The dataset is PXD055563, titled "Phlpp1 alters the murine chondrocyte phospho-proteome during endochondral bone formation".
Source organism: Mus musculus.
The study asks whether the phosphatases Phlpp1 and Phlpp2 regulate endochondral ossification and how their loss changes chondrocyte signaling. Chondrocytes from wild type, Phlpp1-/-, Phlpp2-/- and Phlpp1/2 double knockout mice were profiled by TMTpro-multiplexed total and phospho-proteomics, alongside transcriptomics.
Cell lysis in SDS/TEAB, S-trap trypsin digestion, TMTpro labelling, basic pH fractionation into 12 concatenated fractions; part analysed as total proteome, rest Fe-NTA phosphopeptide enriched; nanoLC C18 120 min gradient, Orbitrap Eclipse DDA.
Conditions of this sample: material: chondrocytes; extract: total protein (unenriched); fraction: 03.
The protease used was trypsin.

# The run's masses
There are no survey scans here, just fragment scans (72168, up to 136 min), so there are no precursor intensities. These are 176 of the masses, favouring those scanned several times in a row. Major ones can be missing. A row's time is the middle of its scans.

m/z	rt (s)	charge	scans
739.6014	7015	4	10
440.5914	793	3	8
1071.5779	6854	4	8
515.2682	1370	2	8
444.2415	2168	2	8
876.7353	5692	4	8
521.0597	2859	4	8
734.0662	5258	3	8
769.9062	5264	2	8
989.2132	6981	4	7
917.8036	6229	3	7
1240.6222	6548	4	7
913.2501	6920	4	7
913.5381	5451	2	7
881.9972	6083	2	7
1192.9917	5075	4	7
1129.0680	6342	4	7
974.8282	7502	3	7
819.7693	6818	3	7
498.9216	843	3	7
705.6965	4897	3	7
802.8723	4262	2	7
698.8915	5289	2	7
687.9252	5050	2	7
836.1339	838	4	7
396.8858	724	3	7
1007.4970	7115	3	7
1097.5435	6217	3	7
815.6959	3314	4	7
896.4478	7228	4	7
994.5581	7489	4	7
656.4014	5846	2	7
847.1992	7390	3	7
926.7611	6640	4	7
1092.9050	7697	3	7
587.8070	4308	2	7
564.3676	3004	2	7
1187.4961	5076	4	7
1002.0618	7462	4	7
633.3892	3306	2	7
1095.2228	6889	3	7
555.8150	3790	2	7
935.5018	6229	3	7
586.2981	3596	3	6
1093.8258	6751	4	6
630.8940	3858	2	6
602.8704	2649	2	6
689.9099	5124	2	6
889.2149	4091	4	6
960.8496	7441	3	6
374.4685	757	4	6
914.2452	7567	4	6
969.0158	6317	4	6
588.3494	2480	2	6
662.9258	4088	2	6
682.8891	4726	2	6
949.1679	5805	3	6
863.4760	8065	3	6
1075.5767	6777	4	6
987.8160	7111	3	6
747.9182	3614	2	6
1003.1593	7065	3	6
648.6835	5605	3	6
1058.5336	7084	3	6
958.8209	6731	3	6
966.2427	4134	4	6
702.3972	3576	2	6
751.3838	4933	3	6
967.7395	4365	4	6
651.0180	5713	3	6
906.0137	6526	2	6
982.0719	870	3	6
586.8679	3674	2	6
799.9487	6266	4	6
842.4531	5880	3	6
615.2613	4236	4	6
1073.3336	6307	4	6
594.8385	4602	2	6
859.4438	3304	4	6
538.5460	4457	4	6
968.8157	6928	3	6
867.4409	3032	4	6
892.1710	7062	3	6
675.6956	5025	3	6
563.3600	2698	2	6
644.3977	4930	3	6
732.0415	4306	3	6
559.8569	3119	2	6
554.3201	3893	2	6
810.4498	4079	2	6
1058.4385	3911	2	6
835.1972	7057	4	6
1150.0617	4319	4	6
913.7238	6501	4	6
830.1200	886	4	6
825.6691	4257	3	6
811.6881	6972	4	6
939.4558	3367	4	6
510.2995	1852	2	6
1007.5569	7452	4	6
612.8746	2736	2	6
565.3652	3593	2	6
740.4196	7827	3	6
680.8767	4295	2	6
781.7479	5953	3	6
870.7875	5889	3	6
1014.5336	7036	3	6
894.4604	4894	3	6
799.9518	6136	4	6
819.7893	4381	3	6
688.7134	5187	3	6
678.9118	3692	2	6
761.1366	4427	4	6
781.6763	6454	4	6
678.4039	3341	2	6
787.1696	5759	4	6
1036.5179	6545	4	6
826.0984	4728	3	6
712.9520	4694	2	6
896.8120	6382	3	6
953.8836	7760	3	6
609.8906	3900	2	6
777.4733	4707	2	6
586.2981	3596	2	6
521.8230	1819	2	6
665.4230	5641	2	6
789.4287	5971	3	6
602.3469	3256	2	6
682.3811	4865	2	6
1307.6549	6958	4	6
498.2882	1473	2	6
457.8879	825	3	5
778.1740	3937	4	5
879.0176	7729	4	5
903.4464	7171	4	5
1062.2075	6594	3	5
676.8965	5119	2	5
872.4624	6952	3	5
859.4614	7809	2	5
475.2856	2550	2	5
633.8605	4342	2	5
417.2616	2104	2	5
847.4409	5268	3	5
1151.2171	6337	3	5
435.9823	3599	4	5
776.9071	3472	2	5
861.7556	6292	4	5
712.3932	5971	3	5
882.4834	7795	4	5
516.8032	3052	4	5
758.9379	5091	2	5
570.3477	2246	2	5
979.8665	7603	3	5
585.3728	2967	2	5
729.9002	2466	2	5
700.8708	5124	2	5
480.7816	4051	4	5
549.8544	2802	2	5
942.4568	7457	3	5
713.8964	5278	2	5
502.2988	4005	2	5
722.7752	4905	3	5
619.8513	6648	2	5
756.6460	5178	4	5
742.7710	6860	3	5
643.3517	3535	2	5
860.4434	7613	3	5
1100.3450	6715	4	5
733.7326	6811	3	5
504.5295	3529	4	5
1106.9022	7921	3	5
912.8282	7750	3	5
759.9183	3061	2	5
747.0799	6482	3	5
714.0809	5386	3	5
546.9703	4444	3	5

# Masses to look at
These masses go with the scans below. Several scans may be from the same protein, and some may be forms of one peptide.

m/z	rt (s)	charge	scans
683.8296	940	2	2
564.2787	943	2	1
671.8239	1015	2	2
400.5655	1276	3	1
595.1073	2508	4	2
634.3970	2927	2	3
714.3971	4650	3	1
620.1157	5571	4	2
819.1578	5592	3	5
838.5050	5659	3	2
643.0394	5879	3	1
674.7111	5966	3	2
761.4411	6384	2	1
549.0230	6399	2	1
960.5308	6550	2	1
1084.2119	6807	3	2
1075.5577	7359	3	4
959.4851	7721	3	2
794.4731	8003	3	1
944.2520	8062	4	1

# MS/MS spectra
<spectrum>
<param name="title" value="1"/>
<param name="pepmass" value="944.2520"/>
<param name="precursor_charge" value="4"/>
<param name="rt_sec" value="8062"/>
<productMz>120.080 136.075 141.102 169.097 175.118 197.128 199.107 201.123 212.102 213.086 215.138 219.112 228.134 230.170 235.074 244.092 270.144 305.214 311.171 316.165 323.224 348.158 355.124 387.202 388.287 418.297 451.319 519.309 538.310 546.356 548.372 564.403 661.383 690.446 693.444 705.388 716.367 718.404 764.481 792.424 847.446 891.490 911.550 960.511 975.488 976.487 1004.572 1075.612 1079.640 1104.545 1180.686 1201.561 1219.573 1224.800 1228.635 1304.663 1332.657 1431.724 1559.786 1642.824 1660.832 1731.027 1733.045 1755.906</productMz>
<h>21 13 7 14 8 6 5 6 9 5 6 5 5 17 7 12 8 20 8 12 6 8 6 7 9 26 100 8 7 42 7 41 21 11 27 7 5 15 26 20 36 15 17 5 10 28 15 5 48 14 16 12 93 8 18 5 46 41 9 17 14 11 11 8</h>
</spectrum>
Fragment matches:
* 451.319 = y1
* 564.403 = y2
* 693.444 = y3
* 764.481 = y4
* 911.550 = y5
* 1079.640 = y7
* 1180.686 = y8
* 418.297 = b1
* 546.356 = b2
* 661.383 = b3
* 718.404 = b4
* 847.446 = b5
* 976.487 = b6
* 1104.545 = b7
* 1219.573 = b8
* 1332.657 = b9
* 1431.724 = b10
* 1559.786 = b11
* 1660.832 = b12
* 1201.561 = b8-H2O
* 1642.824 = b12-H2O
* 1755.906 = b13-H2O
* 1304.663 = a9
* 141.102 = internal-PA-CO
* 169.097 = internal-PA
* 197.128 = internal-TL-H2O
* 199.107 = internal-TP
* 201.123 = internal-LS
* 215.138 = internal-TL
* 219.112 = internal-AF
* 228.134 = internal-VQ
* 235.074 = internal-SM(+15.99)
* 244.092 = internal-QN(+0.98)
* 270.144 = internal-TPA
* 316.165 = internal-PAF
* 348.158 = internal-LSM(+15.99)
* 387.202 = internal-PAFA
* 120.080 = Imm-F
* 305.214 = whole tag
Leading candidate: (+304.21)-LQN(+0.98)GEEQDLVQTLSC(+57.02)LSM(+15.99)IITPAFAELK(+304.21)
Match confidence: 99%
Protein: Serine/threonine-protein kinase 26 (Stk26, Q99JT2)

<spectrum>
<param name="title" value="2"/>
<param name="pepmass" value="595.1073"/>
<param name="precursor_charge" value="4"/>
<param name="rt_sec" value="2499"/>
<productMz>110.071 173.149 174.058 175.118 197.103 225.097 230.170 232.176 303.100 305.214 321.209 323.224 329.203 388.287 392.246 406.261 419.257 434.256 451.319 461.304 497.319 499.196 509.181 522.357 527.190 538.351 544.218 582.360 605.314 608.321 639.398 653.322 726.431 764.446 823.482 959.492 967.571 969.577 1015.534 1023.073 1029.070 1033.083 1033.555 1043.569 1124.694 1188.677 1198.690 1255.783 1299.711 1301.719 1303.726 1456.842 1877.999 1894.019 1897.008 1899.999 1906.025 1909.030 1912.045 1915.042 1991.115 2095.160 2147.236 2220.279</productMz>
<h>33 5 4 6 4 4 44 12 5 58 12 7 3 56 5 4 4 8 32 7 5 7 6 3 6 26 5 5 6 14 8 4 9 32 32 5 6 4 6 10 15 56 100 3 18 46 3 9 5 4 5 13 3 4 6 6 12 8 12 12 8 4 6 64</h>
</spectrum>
Fragment matches:
* 451.319 = y1
* 538.351 = y2
* 764.446 = y4
* 434.256 = b1
* 406.261 = a1
* 305.214 = whole tag
Leading candidate: (+304.21)-EK(+304.21)GEEK(+304.21)PESK(+304.21)
Match confidence: 90%
Protein: Protein CASC3 (Casc3, Q8K3W3)

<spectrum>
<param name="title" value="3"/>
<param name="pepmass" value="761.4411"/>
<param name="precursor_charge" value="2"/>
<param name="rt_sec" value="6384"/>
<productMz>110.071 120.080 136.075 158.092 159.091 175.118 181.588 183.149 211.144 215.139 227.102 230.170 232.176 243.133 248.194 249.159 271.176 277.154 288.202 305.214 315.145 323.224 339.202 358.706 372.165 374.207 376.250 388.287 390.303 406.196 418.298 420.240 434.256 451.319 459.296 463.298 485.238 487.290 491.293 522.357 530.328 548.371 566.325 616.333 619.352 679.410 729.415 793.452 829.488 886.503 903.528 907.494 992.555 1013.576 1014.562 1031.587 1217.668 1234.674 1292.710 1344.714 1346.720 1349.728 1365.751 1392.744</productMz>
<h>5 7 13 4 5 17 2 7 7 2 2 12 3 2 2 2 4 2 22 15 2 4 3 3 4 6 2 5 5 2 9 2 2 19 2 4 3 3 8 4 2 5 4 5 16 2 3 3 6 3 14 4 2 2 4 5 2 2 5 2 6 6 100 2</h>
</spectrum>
Fragment matches:
* 175.118 = y1
* 288.202 = y2
* 530.328 = y4
* 903.528 = y7
* 1031.587 = y8
* 491.293 = b1
* 619.352 = b2
* 829.488 = b4
* 992.555 = b5
* 1234.674 = b7
* 158.092 = y1-NH3
* 271.176 = y2-NH3
* 886.503 = y7-NH3
* 1013.576 = y8-H2O
* 1014.562 = y8-NH3
* 463.298 = a1
* 339.202 = internal-QPL
* 374.207 = internal-PLY
* 406.196 = internal-YLE
* 487.290 = internal-PLYL
* 616.333 = internal-PLYLE
* 729.415 = internal-PLYLEI
* 136.075 = Imm-Y
* 159.091 = Imm-W
* 305.214 = whole tag
Leading candidate: (+304.21)-WQPLYLEIR
Match confidence: 99%
Protein: Tyrosine-protein phosphatase non-receptor type 2 (Ptpn2, Q06180)

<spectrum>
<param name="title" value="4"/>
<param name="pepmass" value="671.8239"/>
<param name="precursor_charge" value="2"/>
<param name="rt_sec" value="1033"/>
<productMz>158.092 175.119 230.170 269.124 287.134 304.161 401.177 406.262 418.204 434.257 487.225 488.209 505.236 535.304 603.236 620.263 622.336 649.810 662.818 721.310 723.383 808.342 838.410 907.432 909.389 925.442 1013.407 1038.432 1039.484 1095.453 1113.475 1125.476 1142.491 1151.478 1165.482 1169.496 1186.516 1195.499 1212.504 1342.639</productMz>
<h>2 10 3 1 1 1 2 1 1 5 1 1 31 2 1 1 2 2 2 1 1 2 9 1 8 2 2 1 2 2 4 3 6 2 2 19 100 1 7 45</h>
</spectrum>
Fragment matches:
* 175.119 = y1
* 304.161 = y2
* 418.204 = y3
* 505.236 = y4
* 620.263 = y5
* 721.310 = y6
* 808.342 = y7
* 909.389 = y8
* 434.257 = b1
* 535.304 = b2
* 622.336 = b3
* 723.383 = b4
* 838.410 = b5
* 925.442 = b6
* 1039.484 = b7
* 158.092 = y1-NH3
* 287.134 = y2-NH3
* 401.177 = y3-NH3
* 487.225 = y4-H2O
* 488.209 = y4-NH3
* 603.236 = y5-NH3
* 907.432 = b6-H2O
* 406.262 = a1
* 662.818 = precursor-H2O++
* 1342.639 = precursor
Leading candidate: (+304.21)-ETSTDSNER
Match confidence: 99%
Protein: AHNAK nucleoprotein 2 (Ahnak2, A0A7N9VR94)

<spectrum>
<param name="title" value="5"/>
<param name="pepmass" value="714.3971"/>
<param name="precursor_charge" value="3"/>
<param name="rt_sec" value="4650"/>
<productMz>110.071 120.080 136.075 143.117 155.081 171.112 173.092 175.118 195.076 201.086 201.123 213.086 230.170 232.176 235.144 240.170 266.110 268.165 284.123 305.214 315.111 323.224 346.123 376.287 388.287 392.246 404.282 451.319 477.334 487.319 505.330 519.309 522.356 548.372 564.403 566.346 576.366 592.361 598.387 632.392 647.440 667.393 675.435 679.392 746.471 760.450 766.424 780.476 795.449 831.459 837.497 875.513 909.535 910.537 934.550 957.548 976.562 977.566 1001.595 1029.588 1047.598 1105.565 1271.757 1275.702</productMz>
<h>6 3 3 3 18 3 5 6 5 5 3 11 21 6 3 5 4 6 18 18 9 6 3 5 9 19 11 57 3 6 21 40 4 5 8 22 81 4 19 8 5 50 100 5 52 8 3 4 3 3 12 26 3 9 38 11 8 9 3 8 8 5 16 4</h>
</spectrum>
Fragment matches:
* 451.319 = y1
* 566.346 = y2
* 667.393 = y3
* 780.476 = y4
* 837.497 = y5
* 934.550 = y6
* 392.246 = b1
* 505.330 = b2
* 576.366 = b3
* 675.435 = b4
* 746.471 = b5
* 875.513 = b6
* 976.562 = b7
* 1047.598 = b8
* 487.319 = b2-H2O
* 1029.588 = b8-H2O
* 477.334 = a2
* 548.372 = a3
* 647.440 = a4
* 143.117 = internal-AV-CO
* 155.081 = internal-PG
* 171.112 = internal-AV
* 173.092 = internal-TA
* 201.086 = internal-AE
* 268.165 = internal-PGI
* 315.111 = internal-C(+57.02)PG
* 305.214 = whole tag
* 977.566 = b7 M+1
Leading candidate: (+304.21)-SIAVAETAC(+57.02)PGITDK(+304.21)
Match confidence: 99%
Protein: Serine/threonine-protein kinase 26 (Stk26, Q99JT2)

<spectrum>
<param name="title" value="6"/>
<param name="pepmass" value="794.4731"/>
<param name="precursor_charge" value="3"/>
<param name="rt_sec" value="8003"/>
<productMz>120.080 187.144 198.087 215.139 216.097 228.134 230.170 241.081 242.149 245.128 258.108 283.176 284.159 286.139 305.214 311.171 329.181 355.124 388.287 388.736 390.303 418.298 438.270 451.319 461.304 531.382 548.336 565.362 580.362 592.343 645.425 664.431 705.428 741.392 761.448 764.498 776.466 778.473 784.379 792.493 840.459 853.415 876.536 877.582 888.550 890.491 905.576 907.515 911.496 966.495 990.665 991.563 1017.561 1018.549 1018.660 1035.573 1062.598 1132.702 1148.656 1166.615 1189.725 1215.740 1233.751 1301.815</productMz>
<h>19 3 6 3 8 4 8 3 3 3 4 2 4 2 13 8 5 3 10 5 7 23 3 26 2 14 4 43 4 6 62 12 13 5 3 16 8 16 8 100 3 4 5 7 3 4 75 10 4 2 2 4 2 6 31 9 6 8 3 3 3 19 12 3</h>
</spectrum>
Fragment matches:
* 451.319 = y1
* 565.362 = y2
* 664.431 = y3
* 778.473 = y4
* 907.515 = y5
* 1035.573 = y6
* 1148.656 = y7
* 418.298 = b1
* 531.382 = b2
* 645.425 = b3
* 792.493 = b4
* 905.576 = b5
* 1018.660 = b6
* 1132.702 = b7
* 1233.751 = b8
* 548.336 = y2-NH3
* 761.448 = y4-NH3
* 890.491 = y5-NH3
* 1017.561 = y6-H2O
* 1018.549 = y6-NH3
* 888.550 = b5-NH3
* 1215.740 = b8-H2O
* 390.303 = a1
* 764.498 = a4
* 877.582 = a5
* 990.665 = a6
* 187.144 = internal-TL-CO
* 198.087 = internal-NT-H2O
* 215.139 = internal-TL
* 216.097 = internal-NT
* 228.134 = internal-LN
* 242.149 = internal-LQ
* 258.108 = internal-QE
* 311.171 = internal-LNT-H2O
* 329.181 = internal-LNT
* 120.080 = Imm-F
* 305.214 = whole tag
Leading candidate: (+304.21)-ILNFLLNTLQENVNK(+304.21)
Match confidence: 99%
Protein: Exportin-5 (Xpo5, Q924C1)

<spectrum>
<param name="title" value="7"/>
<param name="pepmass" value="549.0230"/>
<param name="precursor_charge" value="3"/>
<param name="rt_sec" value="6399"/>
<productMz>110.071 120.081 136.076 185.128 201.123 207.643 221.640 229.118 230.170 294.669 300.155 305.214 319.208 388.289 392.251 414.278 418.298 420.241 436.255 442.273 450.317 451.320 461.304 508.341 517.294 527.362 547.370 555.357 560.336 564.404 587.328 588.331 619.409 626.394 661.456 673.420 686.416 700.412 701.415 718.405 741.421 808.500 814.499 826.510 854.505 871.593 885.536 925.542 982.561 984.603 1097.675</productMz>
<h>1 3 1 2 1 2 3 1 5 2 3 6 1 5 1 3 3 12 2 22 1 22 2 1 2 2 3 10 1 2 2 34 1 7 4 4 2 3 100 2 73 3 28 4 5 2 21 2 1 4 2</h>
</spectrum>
Fragment matches:
* 451.320 = y1
* 661.456 = y3
* 420.241 = b1
* 517.294 = b2
* 588.331 = b3
* 701.415 = b4
* 814.499 = b5
* 885.536 = b6
* 984.603 = b7
* 392.251 = a1
* 560.336 = a3
* 673.420 = a4
* 185.128 = internal-AL
* 305.214 = whole tag
Leading candidate: (+304.21)-DPALLAVIPK(+304.21)
Match confidence: 98%
Protein: Exportin-5 (Xpo5, Q924C1)

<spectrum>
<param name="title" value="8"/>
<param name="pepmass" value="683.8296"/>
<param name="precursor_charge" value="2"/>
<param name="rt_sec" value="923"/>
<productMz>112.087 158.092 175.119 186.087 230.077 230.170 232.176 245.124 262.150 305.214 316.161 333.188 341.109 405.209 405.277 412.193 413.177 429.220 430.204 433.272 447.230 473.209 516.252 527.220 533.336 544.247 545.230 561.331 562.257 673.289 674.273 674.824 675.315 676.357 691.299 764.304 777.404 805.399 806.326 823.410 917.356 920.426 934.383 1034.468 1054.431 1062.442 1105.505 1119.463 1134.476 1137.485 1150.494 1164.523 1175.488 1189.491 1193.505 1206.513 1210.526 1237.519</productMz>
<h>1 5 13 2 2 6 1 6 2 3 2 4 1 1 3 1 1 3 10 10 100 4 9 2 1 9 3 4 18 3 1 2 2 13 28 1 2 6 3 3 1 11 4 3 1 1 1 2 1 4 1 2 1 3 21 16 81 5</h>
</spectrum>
Fragment matches:
* 175.119 = y1
* 262.150 = y2
* 333.188 = y3
* 447.230 = y4
* 562.257 = y5
* 691.299 = y6
* 806.326 = y7
* 934.383 = y8
* 433.272 = b1
* 561.331 = b2
* 676.357 = b3
* 805.399 = b4
* 920.426 = b5
* 1034.468 = b6
* 1105.505 = b7
* 158.092 = y1-NH3
* 245.124 = y2-NH3
* 316.161 = y3-NH3
* 429.220 = y4-H2O
* 430.204 = y4-NH3
* 544.247 = y5-H2O
* 545.230 = y5-NH3
* 673.289 = y6-H2O
* 674.273 = y6-NH3
* 917.356 = y8-NH3
* 405.277 = a1
* 533.336 = a2
* 777.404 = a4
* 674.824 = precursor-H2O++
* 675.315 = precursor-NH3++
* 186.087 = internal-NA
* 230.077 = internal-N(+0.98)N
* 112.087 = Imm-R-NH3
* 305.214 = whole tag
Leading candidate: (+304.21)-QQDEN(+0.98)NASR
Match confidence: 99%
Protein: Serine/threonine-protein kinase 26 (Stk26, Q99JT2)

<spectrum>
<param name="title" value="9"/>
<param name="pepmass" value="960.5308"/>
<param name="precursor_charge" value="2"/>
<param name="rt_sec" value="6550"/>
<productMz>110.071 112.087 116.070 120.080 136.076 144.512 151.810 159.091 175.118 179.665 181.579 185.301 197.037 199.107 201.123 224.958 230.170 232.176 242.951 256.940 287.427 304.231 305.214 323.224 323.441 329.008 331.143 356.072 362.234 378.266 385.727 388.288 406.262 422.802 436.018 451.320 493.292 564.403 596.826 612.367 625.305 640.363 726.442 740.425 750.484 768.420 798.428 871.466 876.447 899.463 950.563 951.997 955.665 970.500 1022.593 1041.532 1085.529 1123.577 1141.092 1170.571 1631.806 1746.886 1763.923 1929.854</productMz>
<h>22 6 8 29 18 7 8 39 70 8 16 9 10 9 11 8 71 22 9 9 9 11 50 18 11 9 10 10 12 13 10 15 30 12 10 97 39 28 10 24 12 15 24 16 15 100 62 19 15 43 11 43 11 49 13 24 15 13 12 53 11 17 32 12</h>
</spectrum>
Fragment matches:
* 451.320 = y1
* 564.403 = y2
* 750.484 = y3
* 950.563 = y5
* 406.262 = b1
* 493.292 = b2
* 640.363 = b3
* 768.420 = b4
* 899.463 = b5
* 970.500 = b6
* 1041.532 = b7
* 1170.571 = b8
* 378.266 = a1
* 612.367 = a3
* 740.425 = a4
* 871.466 = a5
* 331.143 = internal-QMA
* 120.080 = Imm-F
* 159.091 = Imm-W
* 305.214 = whole tag
Leading candidate: (+304.21)-TSFQMAAEWLK(+304.21)
Match confidence: 99%
Protein: Exportin-5 (Xpo5, Q924C1)

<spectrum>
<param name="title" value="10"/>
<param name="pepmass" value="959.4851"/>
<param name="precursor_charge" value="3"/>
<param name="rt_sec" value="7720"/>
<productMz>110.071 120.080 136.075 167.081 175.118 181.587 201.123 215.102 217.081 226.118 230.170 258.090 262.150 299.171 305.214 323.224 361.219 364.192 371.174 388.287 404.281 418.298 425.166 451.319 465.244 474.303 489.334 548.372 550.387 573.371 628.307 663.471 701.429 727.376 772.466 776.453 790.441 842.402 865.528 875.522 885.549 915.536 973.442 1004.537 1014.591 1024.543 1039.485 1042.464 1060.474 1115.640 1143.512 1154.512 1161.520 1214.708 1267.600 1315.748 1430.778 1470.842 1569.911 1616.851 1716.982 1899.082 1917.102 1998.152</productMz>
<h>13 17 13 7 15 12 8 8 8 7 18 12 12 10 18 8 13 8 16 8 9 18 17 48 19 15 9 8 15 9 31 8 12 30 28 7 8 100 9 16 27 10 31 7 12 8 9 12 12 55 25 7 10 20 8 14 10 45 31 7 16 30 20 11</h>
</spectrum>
Fragment matches:
* 175.118 = y1
* 262.150 = y2
* 361.219 = y3
* 474.303 = y4
* 573.371 = y5
* 701.429 = y6
* 772.466 = y7
* 885.549 = y8
* 1014.591 = y9
* 1115.640 = y10
* 1214.708 = y11
* 1315.748 = y12
* 1430.778 = y13
* 1616.851 = y15
* 465.244 = b1
* 628.307 = b2
* 727.376 = b3
* 842.402 = b4
* 973.442 = b5
* 1060.474 = b6
* 1161.520 = b7
* 1042.464 = b6-H2O
* 1143.512 = b7-H2O
* 201.123 = internal-TV
* 215.102 = internal-VD
* 217.081 = internal-DT
* 299.171 = internal-AQV
* 136.075 = Imm-Y
* 305.214 = whole tag
Leading candidate: (+304.21)-C(+57.02)YVDMSTVDADTVTELAQVIVSR
Match confidence: 99%
Protein: Cytokine-like nuclear factor N-PAC (Glyr1, Q922P9)

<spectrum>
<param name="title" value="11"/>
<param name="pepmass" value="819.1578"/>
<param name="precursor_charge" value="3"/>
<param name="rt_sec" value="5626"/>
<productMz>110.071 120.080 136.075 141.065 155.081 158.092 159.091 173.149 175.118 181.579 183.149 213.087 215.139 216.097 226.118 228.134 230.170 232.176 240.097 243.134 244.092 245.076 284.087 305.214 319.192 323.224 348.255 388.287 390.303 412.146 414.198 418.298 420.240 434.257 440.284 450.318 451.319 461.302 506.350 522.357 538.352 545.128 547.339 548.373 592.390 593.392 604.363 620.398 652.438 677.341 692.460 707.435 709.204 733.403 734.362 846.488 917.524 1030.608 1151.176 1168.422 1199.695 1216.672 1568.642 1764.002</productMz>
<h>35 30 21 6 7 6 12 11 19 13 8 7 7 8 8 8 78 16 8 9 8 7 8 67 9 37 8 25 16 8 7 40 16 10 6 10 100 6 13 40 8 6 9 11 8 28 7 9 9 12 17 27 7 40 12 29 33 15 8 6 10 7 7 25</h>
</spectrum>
Fragment matches:
* 451.319 = y1
* 522.357 = y2
* 593.392 = y3
* 692.460 = y4
* 620.398 = y6++
* 418.298 = b1
* 547.339 = b2
* 604.363 = b3
* 733.403 = b4
* 846.488 = b5
* 917.524 = b6
* 1030.608 = b7
* 1216.672 = b9
* 1764.002 = b11
* 390.303 = a1
* 305.214 = whole tag
Leading candidate: (+304.21)-LEGELALADK(+304.21)DVAAK(+304.21)
Match confidence: 99%
Protein: AHNAK nucleoprotein 2 (Ahnak2, A0A7N9VR94)

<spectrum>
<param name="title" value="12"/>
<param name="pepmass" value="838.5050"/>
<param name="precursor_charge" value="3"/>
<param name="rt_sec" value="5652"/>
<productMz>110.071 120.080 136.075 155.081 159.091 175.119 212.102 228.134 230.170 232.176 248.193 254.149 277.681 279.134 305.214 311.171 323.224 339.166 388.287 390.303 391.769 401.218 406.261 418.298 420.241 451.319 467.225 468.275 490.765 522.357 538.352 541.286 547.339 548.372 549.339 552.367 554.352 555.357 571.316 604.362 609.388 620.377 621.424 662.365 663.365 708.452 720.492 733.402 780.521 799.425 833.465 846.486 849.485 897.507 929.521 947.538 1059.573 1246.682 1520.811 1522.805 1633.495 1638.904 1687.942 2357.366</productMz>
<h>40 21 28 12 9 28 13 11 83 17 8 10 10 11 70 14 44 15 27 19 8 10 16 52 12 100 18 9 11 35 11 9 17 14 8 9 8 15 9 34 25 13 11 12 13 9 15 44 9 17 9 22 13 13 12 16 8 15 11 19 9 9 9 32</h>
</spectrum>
Fragment matches:
* 451.319 = y1
* 522.357 = y2
* 621.424 = y3
* 720.492 = y4
* 418.298 = b1
* 547.339 = b2
* 604.362 = b3
* 733.402 = b4
* 846.486 = b5
* 947.538 = b6
* 1246.682 = b9
* 897.507 = b11++
* 929.521 = b6-H2O
* 390.303 = a1
* 663.365 = internal-DK(+304.21)D
* 305.214 = whole tag
Leading candidate: (+304.21)-LEGELTLADK(+304.21)DVVAK(+304.21)
Match confidence: 99%
Protein: AHNAK nucleoprotein 2 (Ahnak2, A0A7N9VR94)

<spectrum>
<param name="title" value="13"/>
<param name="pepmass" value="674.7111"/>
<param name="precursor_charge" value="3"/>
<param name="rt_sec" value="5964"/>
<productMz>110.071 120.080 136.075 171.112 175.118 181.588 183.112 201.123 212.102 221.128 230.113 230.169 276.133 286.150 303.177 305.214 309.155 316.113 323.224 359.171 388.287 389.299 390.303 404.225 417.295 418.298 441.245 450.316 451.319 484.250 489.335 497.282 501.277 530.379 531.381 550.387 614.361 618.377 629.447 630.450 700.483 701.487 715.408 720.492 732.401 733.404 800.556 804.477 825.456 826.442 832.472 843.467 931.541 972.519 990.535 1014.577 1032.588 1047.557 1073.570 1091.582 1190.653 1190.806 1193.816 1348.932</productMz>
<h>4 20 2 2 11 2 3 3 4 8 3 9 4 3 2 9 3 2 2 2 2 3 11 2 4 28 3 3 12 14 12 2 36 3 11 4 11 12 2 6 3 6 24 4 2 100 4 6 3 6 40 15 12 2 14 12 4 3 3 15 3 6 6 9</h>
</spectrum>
Fragment matches:
* 175.118 = y1
* 303.177 = y2
* 404.225 = y3
* 501.277 = y4
* 614.361 = y5
* 715.408 = y6
* 843.467 = y7
* 990.535 = y8
* 1091.582 = y9
* 1190.653 = y10
* 418.298 = b1
* 489.335 = b2
* 618.377 = b3
* 733.404 = b4
* 832.472 = b5
* 931.541 = b6
* 1032.588 = b7
* 286.150 = y2-NH3
* 484.250 = y4-NH3
* 825.456 = y7-H2O
* 826.442 = y7-NH3
* 972.519 = y8-H2O
* 1073.570 = y9-H2O
* 1014.577 = b7-H2O
* 390.303 = a1
* 804.477 = a5
* 183.112 = internal-VT-H2O
* 201.123 = internal-VT
* 212.102 = internal-QT-H2O
* 230.113 = internal-QT
* 276.133 = internal-FQ
* 316.113 = internal-AED
* 120.080 = Imm-F
* 305.214 = whole tag
Leading candidate: (+304.21)-LAEDVVTFQTLPTQR
Match confidence: 99%
Protein: Exportin-5 (Xpo5, Q924C1)

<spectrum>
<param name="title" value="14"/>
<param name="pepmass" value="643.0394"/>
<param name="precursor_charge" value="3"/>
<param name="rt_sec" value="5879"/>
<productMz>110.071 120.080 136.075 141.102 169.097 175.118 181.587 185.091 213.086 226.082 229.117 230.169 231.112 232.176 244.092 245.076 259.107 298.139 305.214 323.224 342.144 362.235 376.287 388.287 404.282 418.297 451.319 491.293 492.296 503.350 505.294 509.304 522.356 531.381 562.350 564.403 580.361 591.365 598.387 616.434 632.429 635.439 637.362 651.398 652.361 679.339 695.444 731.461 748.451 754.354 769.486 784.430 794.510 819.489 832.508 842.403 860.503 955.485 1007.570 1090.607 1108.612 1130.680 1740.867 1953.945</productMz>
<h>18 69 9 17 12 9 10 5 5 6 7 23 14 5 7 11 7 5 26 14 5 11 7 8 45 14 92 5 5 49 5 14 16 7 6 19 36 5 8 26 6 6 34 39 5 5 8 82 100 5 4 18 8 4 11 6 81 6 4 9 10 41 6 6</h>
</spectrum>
Fragment matches:
* 451.319 = y1
* 580.361 = y2
* 651.398 = y3
* 748.451 = y4
* 819.489 = y5
* 404.282 = b1
* 503.350 = b2
* 616.434 = b3
* 731.461 = b4
* 860.503 = b5
* 1007.570 = b6
* 1108.612 = b7
* 562.350 = y2-H2O
* 1090.607 = b7-H2O
* 376.287 = a1
* 832.508 = a5
* 637.362 = precursor-NH3+++
* 141.102 = internal-AP-CO
* 169.097 = internal-AP
* 229.117 = internal-LD
* 245.076 = internal-DE
* 298.139 = internal-PAE
* 120.080 = Imm-F
* 305.214 = whole tag
Leading candidate: (+304.21)-VVLDEFTAPAEK(+304.21)
Match confidence: 99%
Protein: NEDD4-binding protein 1 (N4bp1, Q6A037)

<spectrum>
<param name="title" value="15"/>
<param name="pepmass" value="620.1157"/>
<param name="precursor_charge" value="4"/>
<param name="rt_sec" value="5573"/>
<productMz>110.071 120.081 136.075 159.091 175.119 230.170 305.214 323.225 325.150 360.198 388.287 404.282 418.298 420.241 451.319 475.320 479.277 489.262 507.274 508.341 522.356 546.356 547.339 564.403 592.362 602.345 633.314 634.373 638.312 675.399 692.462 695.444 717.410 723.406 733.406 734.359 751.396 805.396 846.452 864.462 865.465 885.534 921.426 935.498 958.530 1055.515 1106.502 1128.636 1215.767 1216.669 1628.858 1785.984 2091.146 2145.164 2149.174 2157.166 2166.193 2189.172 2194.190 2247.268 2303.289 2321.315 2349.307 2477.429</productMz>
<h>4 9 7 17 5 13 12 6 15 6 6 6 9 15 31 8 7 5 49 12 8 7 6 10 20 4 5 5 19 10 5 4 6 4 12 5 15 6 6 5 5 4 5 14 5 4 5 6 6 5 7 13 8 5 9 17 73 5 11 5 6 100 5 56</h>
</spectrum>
Fragment matches:
* 451.319 = y1
* 522.356 = y2
* 692.462 = y4
* 418.298 = b1
* 547.339 = b2
* 733.406 = b4
* 1216.669 = b9
* 1785.984 = b11
* 2477.429 = precursor
* 305.214 = whole tag
Leading candidate: (+304.21)-LEGELALADK(+304.21)DVAAK(+304.21), carrying a sodium ion in place of a proton (+21.982 Da) at an undetermined site
Match confidence: 40%
Protein: AHNAK nucleoprotein 2 (Ahnak2, A0A7N9VR94), if the peptide is right

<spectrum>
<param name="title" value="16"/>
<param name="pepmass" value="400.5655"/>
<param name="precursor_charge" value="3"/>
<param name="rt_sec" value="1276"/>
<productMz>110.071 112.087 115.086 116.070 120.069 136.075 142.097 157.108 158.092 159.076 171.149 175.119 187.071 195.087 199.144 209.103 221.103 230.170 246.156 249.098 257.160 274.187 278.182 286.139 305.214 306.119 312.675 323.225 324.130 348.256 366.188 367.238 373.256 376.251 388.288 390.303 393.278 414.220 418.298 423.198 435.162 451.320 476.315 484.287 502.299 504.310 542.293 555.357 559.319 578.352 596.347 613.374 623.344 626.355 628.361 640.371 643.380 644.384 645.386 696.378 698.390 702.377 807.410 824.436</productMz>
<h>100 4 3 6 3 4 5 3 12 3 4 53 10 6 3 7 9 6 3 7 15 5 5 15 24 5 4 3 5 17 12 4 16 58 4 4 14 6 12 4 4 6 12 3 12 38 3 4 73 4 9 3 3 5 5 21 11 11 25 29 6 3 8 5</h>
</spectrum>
Fragment matches:
* 175.119 = y1
* 274.187 = y2
* 373.256 = y3
* 502.299 = y4
* 559.319 = y5
* 696.378 = y6
* 824.436 = y7
* 376.251 = b1
* 504.310 = b2
* 698.390 = b4
* 414.220 = b5++
* 157.108 = y1-H2O
* 158.092 = y1-NH3
* 257.160 = y2-NH3
* 484.287 = y4-H2O
* 542.293 = y5-NH3
* 807.410 = y7-NH3
* 312.675 = b3-NH3++
* 348.256 = a1
* 476.315 = a2
* 613.374 = a3
* 159.076 = internal-GE-CO
* 171.149 = internal-VV-CO
* 187.071 = internal-GE
* 195.087 = internal-HG
* 199.144 = internal-VV
* 286.139 = internal-GEV
* 306.119 = internal-HGE-H2O
* 324.130 = internal-HGE
* 423.198 = internal-HGEV
* 110.071 = Imm-H
* 112.087 = Imm-R-NH3
* 305.214 = whole tag
Leading candidate: (+304.21)-AQHGEVVR
Match confidence: 99%
Protein: Exportin-5 (Xpo5, Q924C1)

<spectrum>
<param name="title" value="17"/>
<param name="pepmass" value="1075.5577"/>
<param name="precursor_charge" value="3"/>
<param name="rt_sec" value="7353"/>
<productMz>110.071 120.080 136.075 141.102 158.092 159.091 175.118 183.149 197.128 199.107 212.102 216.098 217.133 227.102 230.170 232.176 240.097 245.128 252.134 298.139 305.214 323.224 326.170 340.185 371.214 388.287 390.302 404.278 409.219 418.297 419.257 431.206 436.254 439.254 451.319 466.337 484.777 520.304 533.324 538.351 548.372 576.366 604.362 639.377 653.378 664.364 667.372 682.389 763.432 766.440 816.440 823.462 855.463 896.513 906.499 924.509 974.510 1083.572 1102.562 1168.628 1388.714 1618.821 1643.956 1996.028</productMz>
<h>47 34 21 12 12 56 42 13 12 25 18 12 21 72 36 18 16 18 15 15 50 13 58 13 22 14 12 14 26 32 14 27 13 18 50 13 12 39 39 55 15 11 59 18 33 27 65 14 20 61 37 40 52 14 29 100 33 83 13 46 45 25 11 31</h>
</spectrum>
Fragment matches:
* 451.319 = y1
* 538.351 = y2
* 653.378 = y3
* 816.440 = y4
* 974.510 = y6
* 1102.562 = y7
* 419.257 = b1
* 520.304 = b2
* 667.372 = b3
* 766.440 = b4
* 823.462 = b5
* 924.509 = b6
* 1168.628 = b8
* 906.499 = b6-H2O
* 639.377 = a3
* 896.513 = a6
* 298.139 = internal-APE
* 326.170 = internal-PEV
* 431.206 = internal-PFW
* 439.254 = internal-PEVI
* 120.080 = Imm-F
* 136.075 = Imm-Y
* 159.091 = Imm-W
* 305.214 = whole tag
Leading candidate: (+304.21)-NTFVGTPFWMAPEVIQQSAYDSK(+304.21)
Match confidence: 99%
Protein: Serine/threonine-protein kinase 26 (Stk26, Q99JT2)

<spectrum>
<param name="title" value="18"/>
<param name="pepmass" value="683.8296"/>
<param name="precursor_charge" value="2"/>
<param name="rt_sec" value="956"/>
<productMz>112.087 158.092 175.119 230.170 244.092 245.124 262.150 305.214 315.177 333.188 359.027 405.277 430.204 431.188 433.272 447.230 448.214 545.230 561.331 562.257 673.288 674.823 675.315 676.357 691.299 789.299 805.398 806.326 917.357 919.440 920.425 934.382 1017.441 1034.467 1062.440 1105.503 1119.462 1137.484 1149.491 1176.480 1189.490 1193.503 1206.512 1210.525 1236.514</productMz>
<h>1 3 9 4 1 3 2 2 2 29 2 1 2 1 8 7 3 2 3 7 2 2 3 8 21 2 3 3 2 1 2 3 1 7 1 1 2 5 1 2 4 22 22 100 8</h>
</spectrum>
Same precursor as scan 8. A modification may sit on another residue here, which would move the fragments between the two sites. Recurring here: that scan's b7, y1, y2, y3, y5, y6, y7 and y8.
Fragment matches:
* 175.119 = y1
* 262.150 = y2
* 333.188 = y3
* 448.214 = y4
* 562.257 = y5
* 691.299 = y6
* 806.326 = y7
* 934.382 = y8
* 433.272 = b1
* 561.331 = b2
* 676.357 = b3
* 805.398 = b4
* 919.440 = b5
* 1034.467 = b6
* 1105.503 = b7
* 158.092 = y1-NH3
* 245.124 = y2-NH3
* 315.177 = y3-H2O
* 430.204 = y4-H2O
* 431.188 = y4-NH3
* 545.230 = y5-NH3
* 673.288 = y6-H2O
* 789.299 = y7-NH3
* 917.357 = y8-NH3
* 1017.441 = b6-NH3
* 405.277 = a1
* 674.823 = precursor-H2O++
* 675.315 = precursor-NH3++
* 244.092 = internal-QD
* 112.087 = Imm-R-NH3
* 305.214 = whole tag
Leading candidate: (+304.21)-QQDENN(+0.98)ASR
Match confidence: 90%
Other possibilities: (+304.21)-QQDEN(+0.98)NASR (10%)
Protein: Serine/threonine-protein kinase 26 (Stk26, Q99JT2)

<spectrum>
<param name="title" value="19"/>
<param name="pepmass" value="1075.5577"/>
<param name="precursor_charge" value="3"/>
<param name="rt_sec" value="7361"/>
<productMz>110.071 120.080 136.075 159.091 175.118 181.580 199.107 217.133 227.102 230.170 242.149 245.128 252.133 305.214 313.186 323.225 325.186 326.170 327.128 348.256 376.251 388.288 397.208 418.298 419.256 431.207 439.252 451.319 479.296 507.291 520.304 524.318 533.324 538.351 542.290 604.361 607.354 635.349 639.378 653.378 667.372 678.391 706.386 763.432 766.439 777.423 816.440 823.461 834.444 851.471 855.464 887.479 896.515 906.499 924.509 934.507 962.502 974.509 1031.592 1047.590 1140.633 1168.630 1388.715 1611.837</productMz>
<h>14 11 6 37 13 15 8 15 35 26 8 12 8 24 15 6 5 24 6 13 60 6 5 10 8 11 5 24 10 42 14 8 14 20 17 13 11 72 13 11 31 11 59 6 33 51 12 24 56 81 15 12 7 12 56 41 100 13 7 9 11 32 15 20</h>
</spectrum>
Same precursor as scan 17 and at about the same time. Shared peaks include that scan's b5, b6, b8, y1, y2, y3, y4 and y6.
Fragment matches:
* 451.319 = y1
* 538.351 = y2
* 653.378 = y3
* 816.440 = y4
* 887.479 = y5
* 974.509 = y6
* 419.256 = b1
* 520.304 = b2
* 667.372 = b3
* 766.439 = b4
* 823.461 = b5
* 924.509 = b6
* 1168.630 = b8
* 906.499 = b6-H2O
* 639.378 = a3
* 896.515 = a6
* 1140.633 = a8
* 326.170 = internal-PEV
* 397.208 = internal-APEV
* 431.207 = internal-PFW
* 439.252 = internal-PEVI
* 120.080 = Imm-F
* 136.075 = Imm-Y
* 159.091 = Imm-W
* 305.214 = whole tag
Leading candidate: (+304.21)-NTFVGTPFWMAPEVIQQSAYDSK(+304.21)
Match confidence: 99%
Protein: Serine/threonine-protein kinase 26 (Stk26, Q99JT2)

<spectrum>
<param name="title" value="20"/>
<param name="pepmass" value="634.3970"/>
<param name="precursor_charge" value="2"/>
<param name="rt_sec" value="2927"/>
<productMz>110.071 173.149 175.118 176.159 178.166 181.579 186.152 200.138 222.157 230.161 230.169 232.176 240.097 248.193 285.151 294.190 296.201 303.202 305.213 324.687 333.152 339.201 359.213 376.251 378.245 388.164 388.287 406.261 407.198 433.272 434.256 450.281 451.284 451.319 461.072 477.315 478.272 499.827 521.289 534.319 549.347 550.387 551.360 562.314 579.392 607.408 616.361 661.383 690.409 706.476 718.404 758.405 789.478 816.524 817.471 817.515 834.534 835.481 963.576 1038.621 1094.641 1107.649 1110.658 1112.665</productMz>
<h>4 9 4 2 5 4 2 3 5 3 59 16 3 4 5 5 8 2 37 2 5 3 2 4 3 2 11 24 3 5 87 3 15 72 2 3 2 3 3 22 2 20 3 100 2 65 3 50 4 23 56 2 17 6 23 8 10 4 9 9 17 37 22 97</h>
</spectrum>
Fragment matches:
* 451.319 = y1
* 550.387 = y2
* 607.408 = y3
* 706.476 = y4
* 376.251 = b1
* 433.272 = b2
* 562.314 = b3
* 661.383 = b4
* 718.404 = b5
* 817.471 = b6
* 534.319 = a3
* 690.409 = a5
* 789.478 = a6
* 305.213 = whole tag
Leading candidate: (+304.21)-AGQ(+0.98)VGVK(+304.21)
Match confidence: 25%
Protein: AHNAK nucleoprotein 2 (Ahnak2, A0A7N9VR94), if the peptide is right

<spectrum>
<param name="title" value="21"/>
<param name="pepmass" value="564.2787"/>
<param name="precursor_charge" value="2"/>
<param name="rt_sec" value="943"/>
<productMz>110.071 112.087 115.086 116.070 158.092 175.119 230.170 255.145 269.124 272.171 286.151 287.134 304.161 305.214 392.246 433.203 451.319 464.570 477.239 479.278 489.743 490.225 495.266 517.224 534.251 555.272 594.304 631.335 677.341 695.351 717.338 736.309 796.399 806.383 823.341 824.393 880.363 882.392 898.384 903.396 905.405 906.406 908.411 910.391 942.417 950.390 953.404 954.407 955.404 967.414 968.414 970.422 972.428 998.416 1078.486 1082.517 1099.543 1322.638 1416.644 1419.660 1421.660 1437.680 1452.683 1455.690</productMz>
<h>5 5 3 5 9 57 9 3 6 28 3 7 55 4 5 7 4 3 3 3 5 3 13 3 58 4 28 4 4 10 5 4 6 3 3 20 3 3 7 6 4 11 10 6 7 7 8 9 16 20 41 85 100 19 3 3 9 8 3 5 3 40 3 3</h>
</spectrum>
Fragment matches:
* 175.119 = y1
* 304.161 = y2
* 433.203 = y3
* 534.251 = y4
* 736.309 = y6
* 392.246 = b1
* 479.278 = b2
* 594.304 = b3
* 695.351 = b4
* 824.393 = b5
* 158.092 = y1-NH3
* 286.151 = y2-H2O
* 287.134 = y2-NH3
* 517.224 = y4-NH3
* 677.341 = b4-H2O
* 806.383 = b5-H2O
* 796.399 = a5
* 555.272 = precursor-H2O++
* 112.087 = Imm-R-NH3
* 305.214 = whole tag
Leading candidate: (+304.21)-SSDTEER
Match confidence: 99%
Protein: NEDD4-binding protein 1 (N4bp1, Q6A037)

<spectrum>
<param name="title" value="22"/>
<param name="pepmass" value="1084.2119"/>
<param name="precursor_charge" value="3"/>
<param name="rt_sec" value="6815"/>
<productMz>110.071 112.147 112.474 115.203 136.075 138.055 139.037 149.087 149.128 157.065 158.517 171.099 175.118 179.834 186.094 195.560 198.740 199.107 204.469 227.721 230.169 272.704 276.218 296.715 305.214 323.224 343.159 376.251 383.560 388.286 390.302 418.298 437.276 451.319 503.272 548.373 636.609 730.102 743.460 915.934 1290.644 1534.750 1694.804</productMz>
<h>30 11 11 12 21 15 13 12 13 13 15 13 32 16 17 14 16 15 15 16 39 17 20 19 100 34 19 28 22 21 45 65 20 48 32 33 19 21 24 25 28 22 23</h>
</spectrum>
Fragment matches: no assignments
Leading candidate: not identified

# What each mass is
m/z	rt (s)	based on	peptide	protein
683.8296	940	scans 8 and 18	(+304.21)-QQDEN(+0.98)NASR	Stk26
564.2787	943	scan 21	(+304.21)-SSDTEER	N4bp1
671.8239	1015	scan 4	(+304.21)-ETSTDSNER	Ahnak2
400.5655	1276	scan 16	(+304.21)-AQHGEVVR	Xpo5
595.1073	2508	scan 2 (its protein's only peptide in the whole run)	(+304.21)-EK(+304.21)GEEK(+304.21)PESK(+304.21)	Casc3 (rests on one peptide)
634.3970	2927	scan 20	(+304.21)-AGQ(+0.98)VGVK(+304.21) (only a guess)	Ahnak2, if the peptide is right
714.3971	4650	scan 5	(+304.21)-SIAVAETAC(+57.02)PGITDK(+304.21)	Stk26
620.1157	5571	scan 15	(+304.21)-LEGELALADK(+304.21)DVAAK(+304.21) plus a sodium ion in place of a proton (+21.982 Da), site not determined (only a guess)	Ahnak2, if the peptide is right
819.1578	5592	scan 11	(+304.21)-LEGELALADK(+304.21)DVAAK(+304.21)	Ahnak2
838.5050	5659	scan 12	(+304.21)-LEGELTLADK(+304.21)DVVAK(+304.21)	Ahnak2
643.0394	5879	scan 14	(+304.21)-VVLDEFTAPAEK(+304.21)	N4bp1
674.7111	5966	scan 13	(+304.21)-LAEDVVTFQTLPTQR	Xpo5
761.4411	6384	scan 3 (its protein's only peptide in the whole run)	(+304.21)-WQPLYLEIR	Ptpn2 (rests on one peptide)
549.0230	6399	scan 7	(+304.21)-DPALLAVIPK(+304.21)	Xpo5
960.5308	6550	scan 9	(+304.21)-TSFQMAAEWLK(+304.21)	Xpo5
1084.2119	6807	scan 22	unknown	-
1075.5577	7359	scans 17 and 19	(+304.21)-NTFVGTPFWMAPEVIQQSAYDSK(+304.21)	Stk26
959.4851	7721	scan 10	(+304.21)-C(+57.02)YVDMSTVDADTVTELAQVIVSR	Glyr1
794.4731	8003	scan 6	(+304.21)-ILNFLLNTLQENVNK(+304.21)	Xpo5
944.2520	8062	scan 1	(+304.21)-LQN(+0.98)GEEQDLVQTLSC(+57.02)LSM(+15.99)IITPAFAELK(+304.21)	Stk26

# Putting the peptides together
- Scans 1, 5, 8, 17, 18 and 19: 4 peptides of Serine/threonine-protein kinase 26 (Stk26, Q99JT2). These scans cover residues 177-199, 338-374 and 384-398 of its 416 residues.
- Scans 4, 11 and 12: 3 peptides of AHNAK nucleoprotein 2 (Ahnak2, A0A7N9VR94). These scans cover residues 476-490, 649-663 and 2907-2915 of its 3501 residues. Scans 15 and 20 may belong here too.
- Scans 6, 7, 9, 13 and 16: 5 peptides of Exportin-5 (Xpo5, Q924C1). These scans cover residues 160-174, 189-203, 387-396, 441-448 and 457-467 of its 1204 residues.
- Scans 14 and 21: 2 peptides of NEDD4-binding protein 1 (N4bp1, Q6A037). These scans cover residues 5-16 and 286-292 of its 893 residues.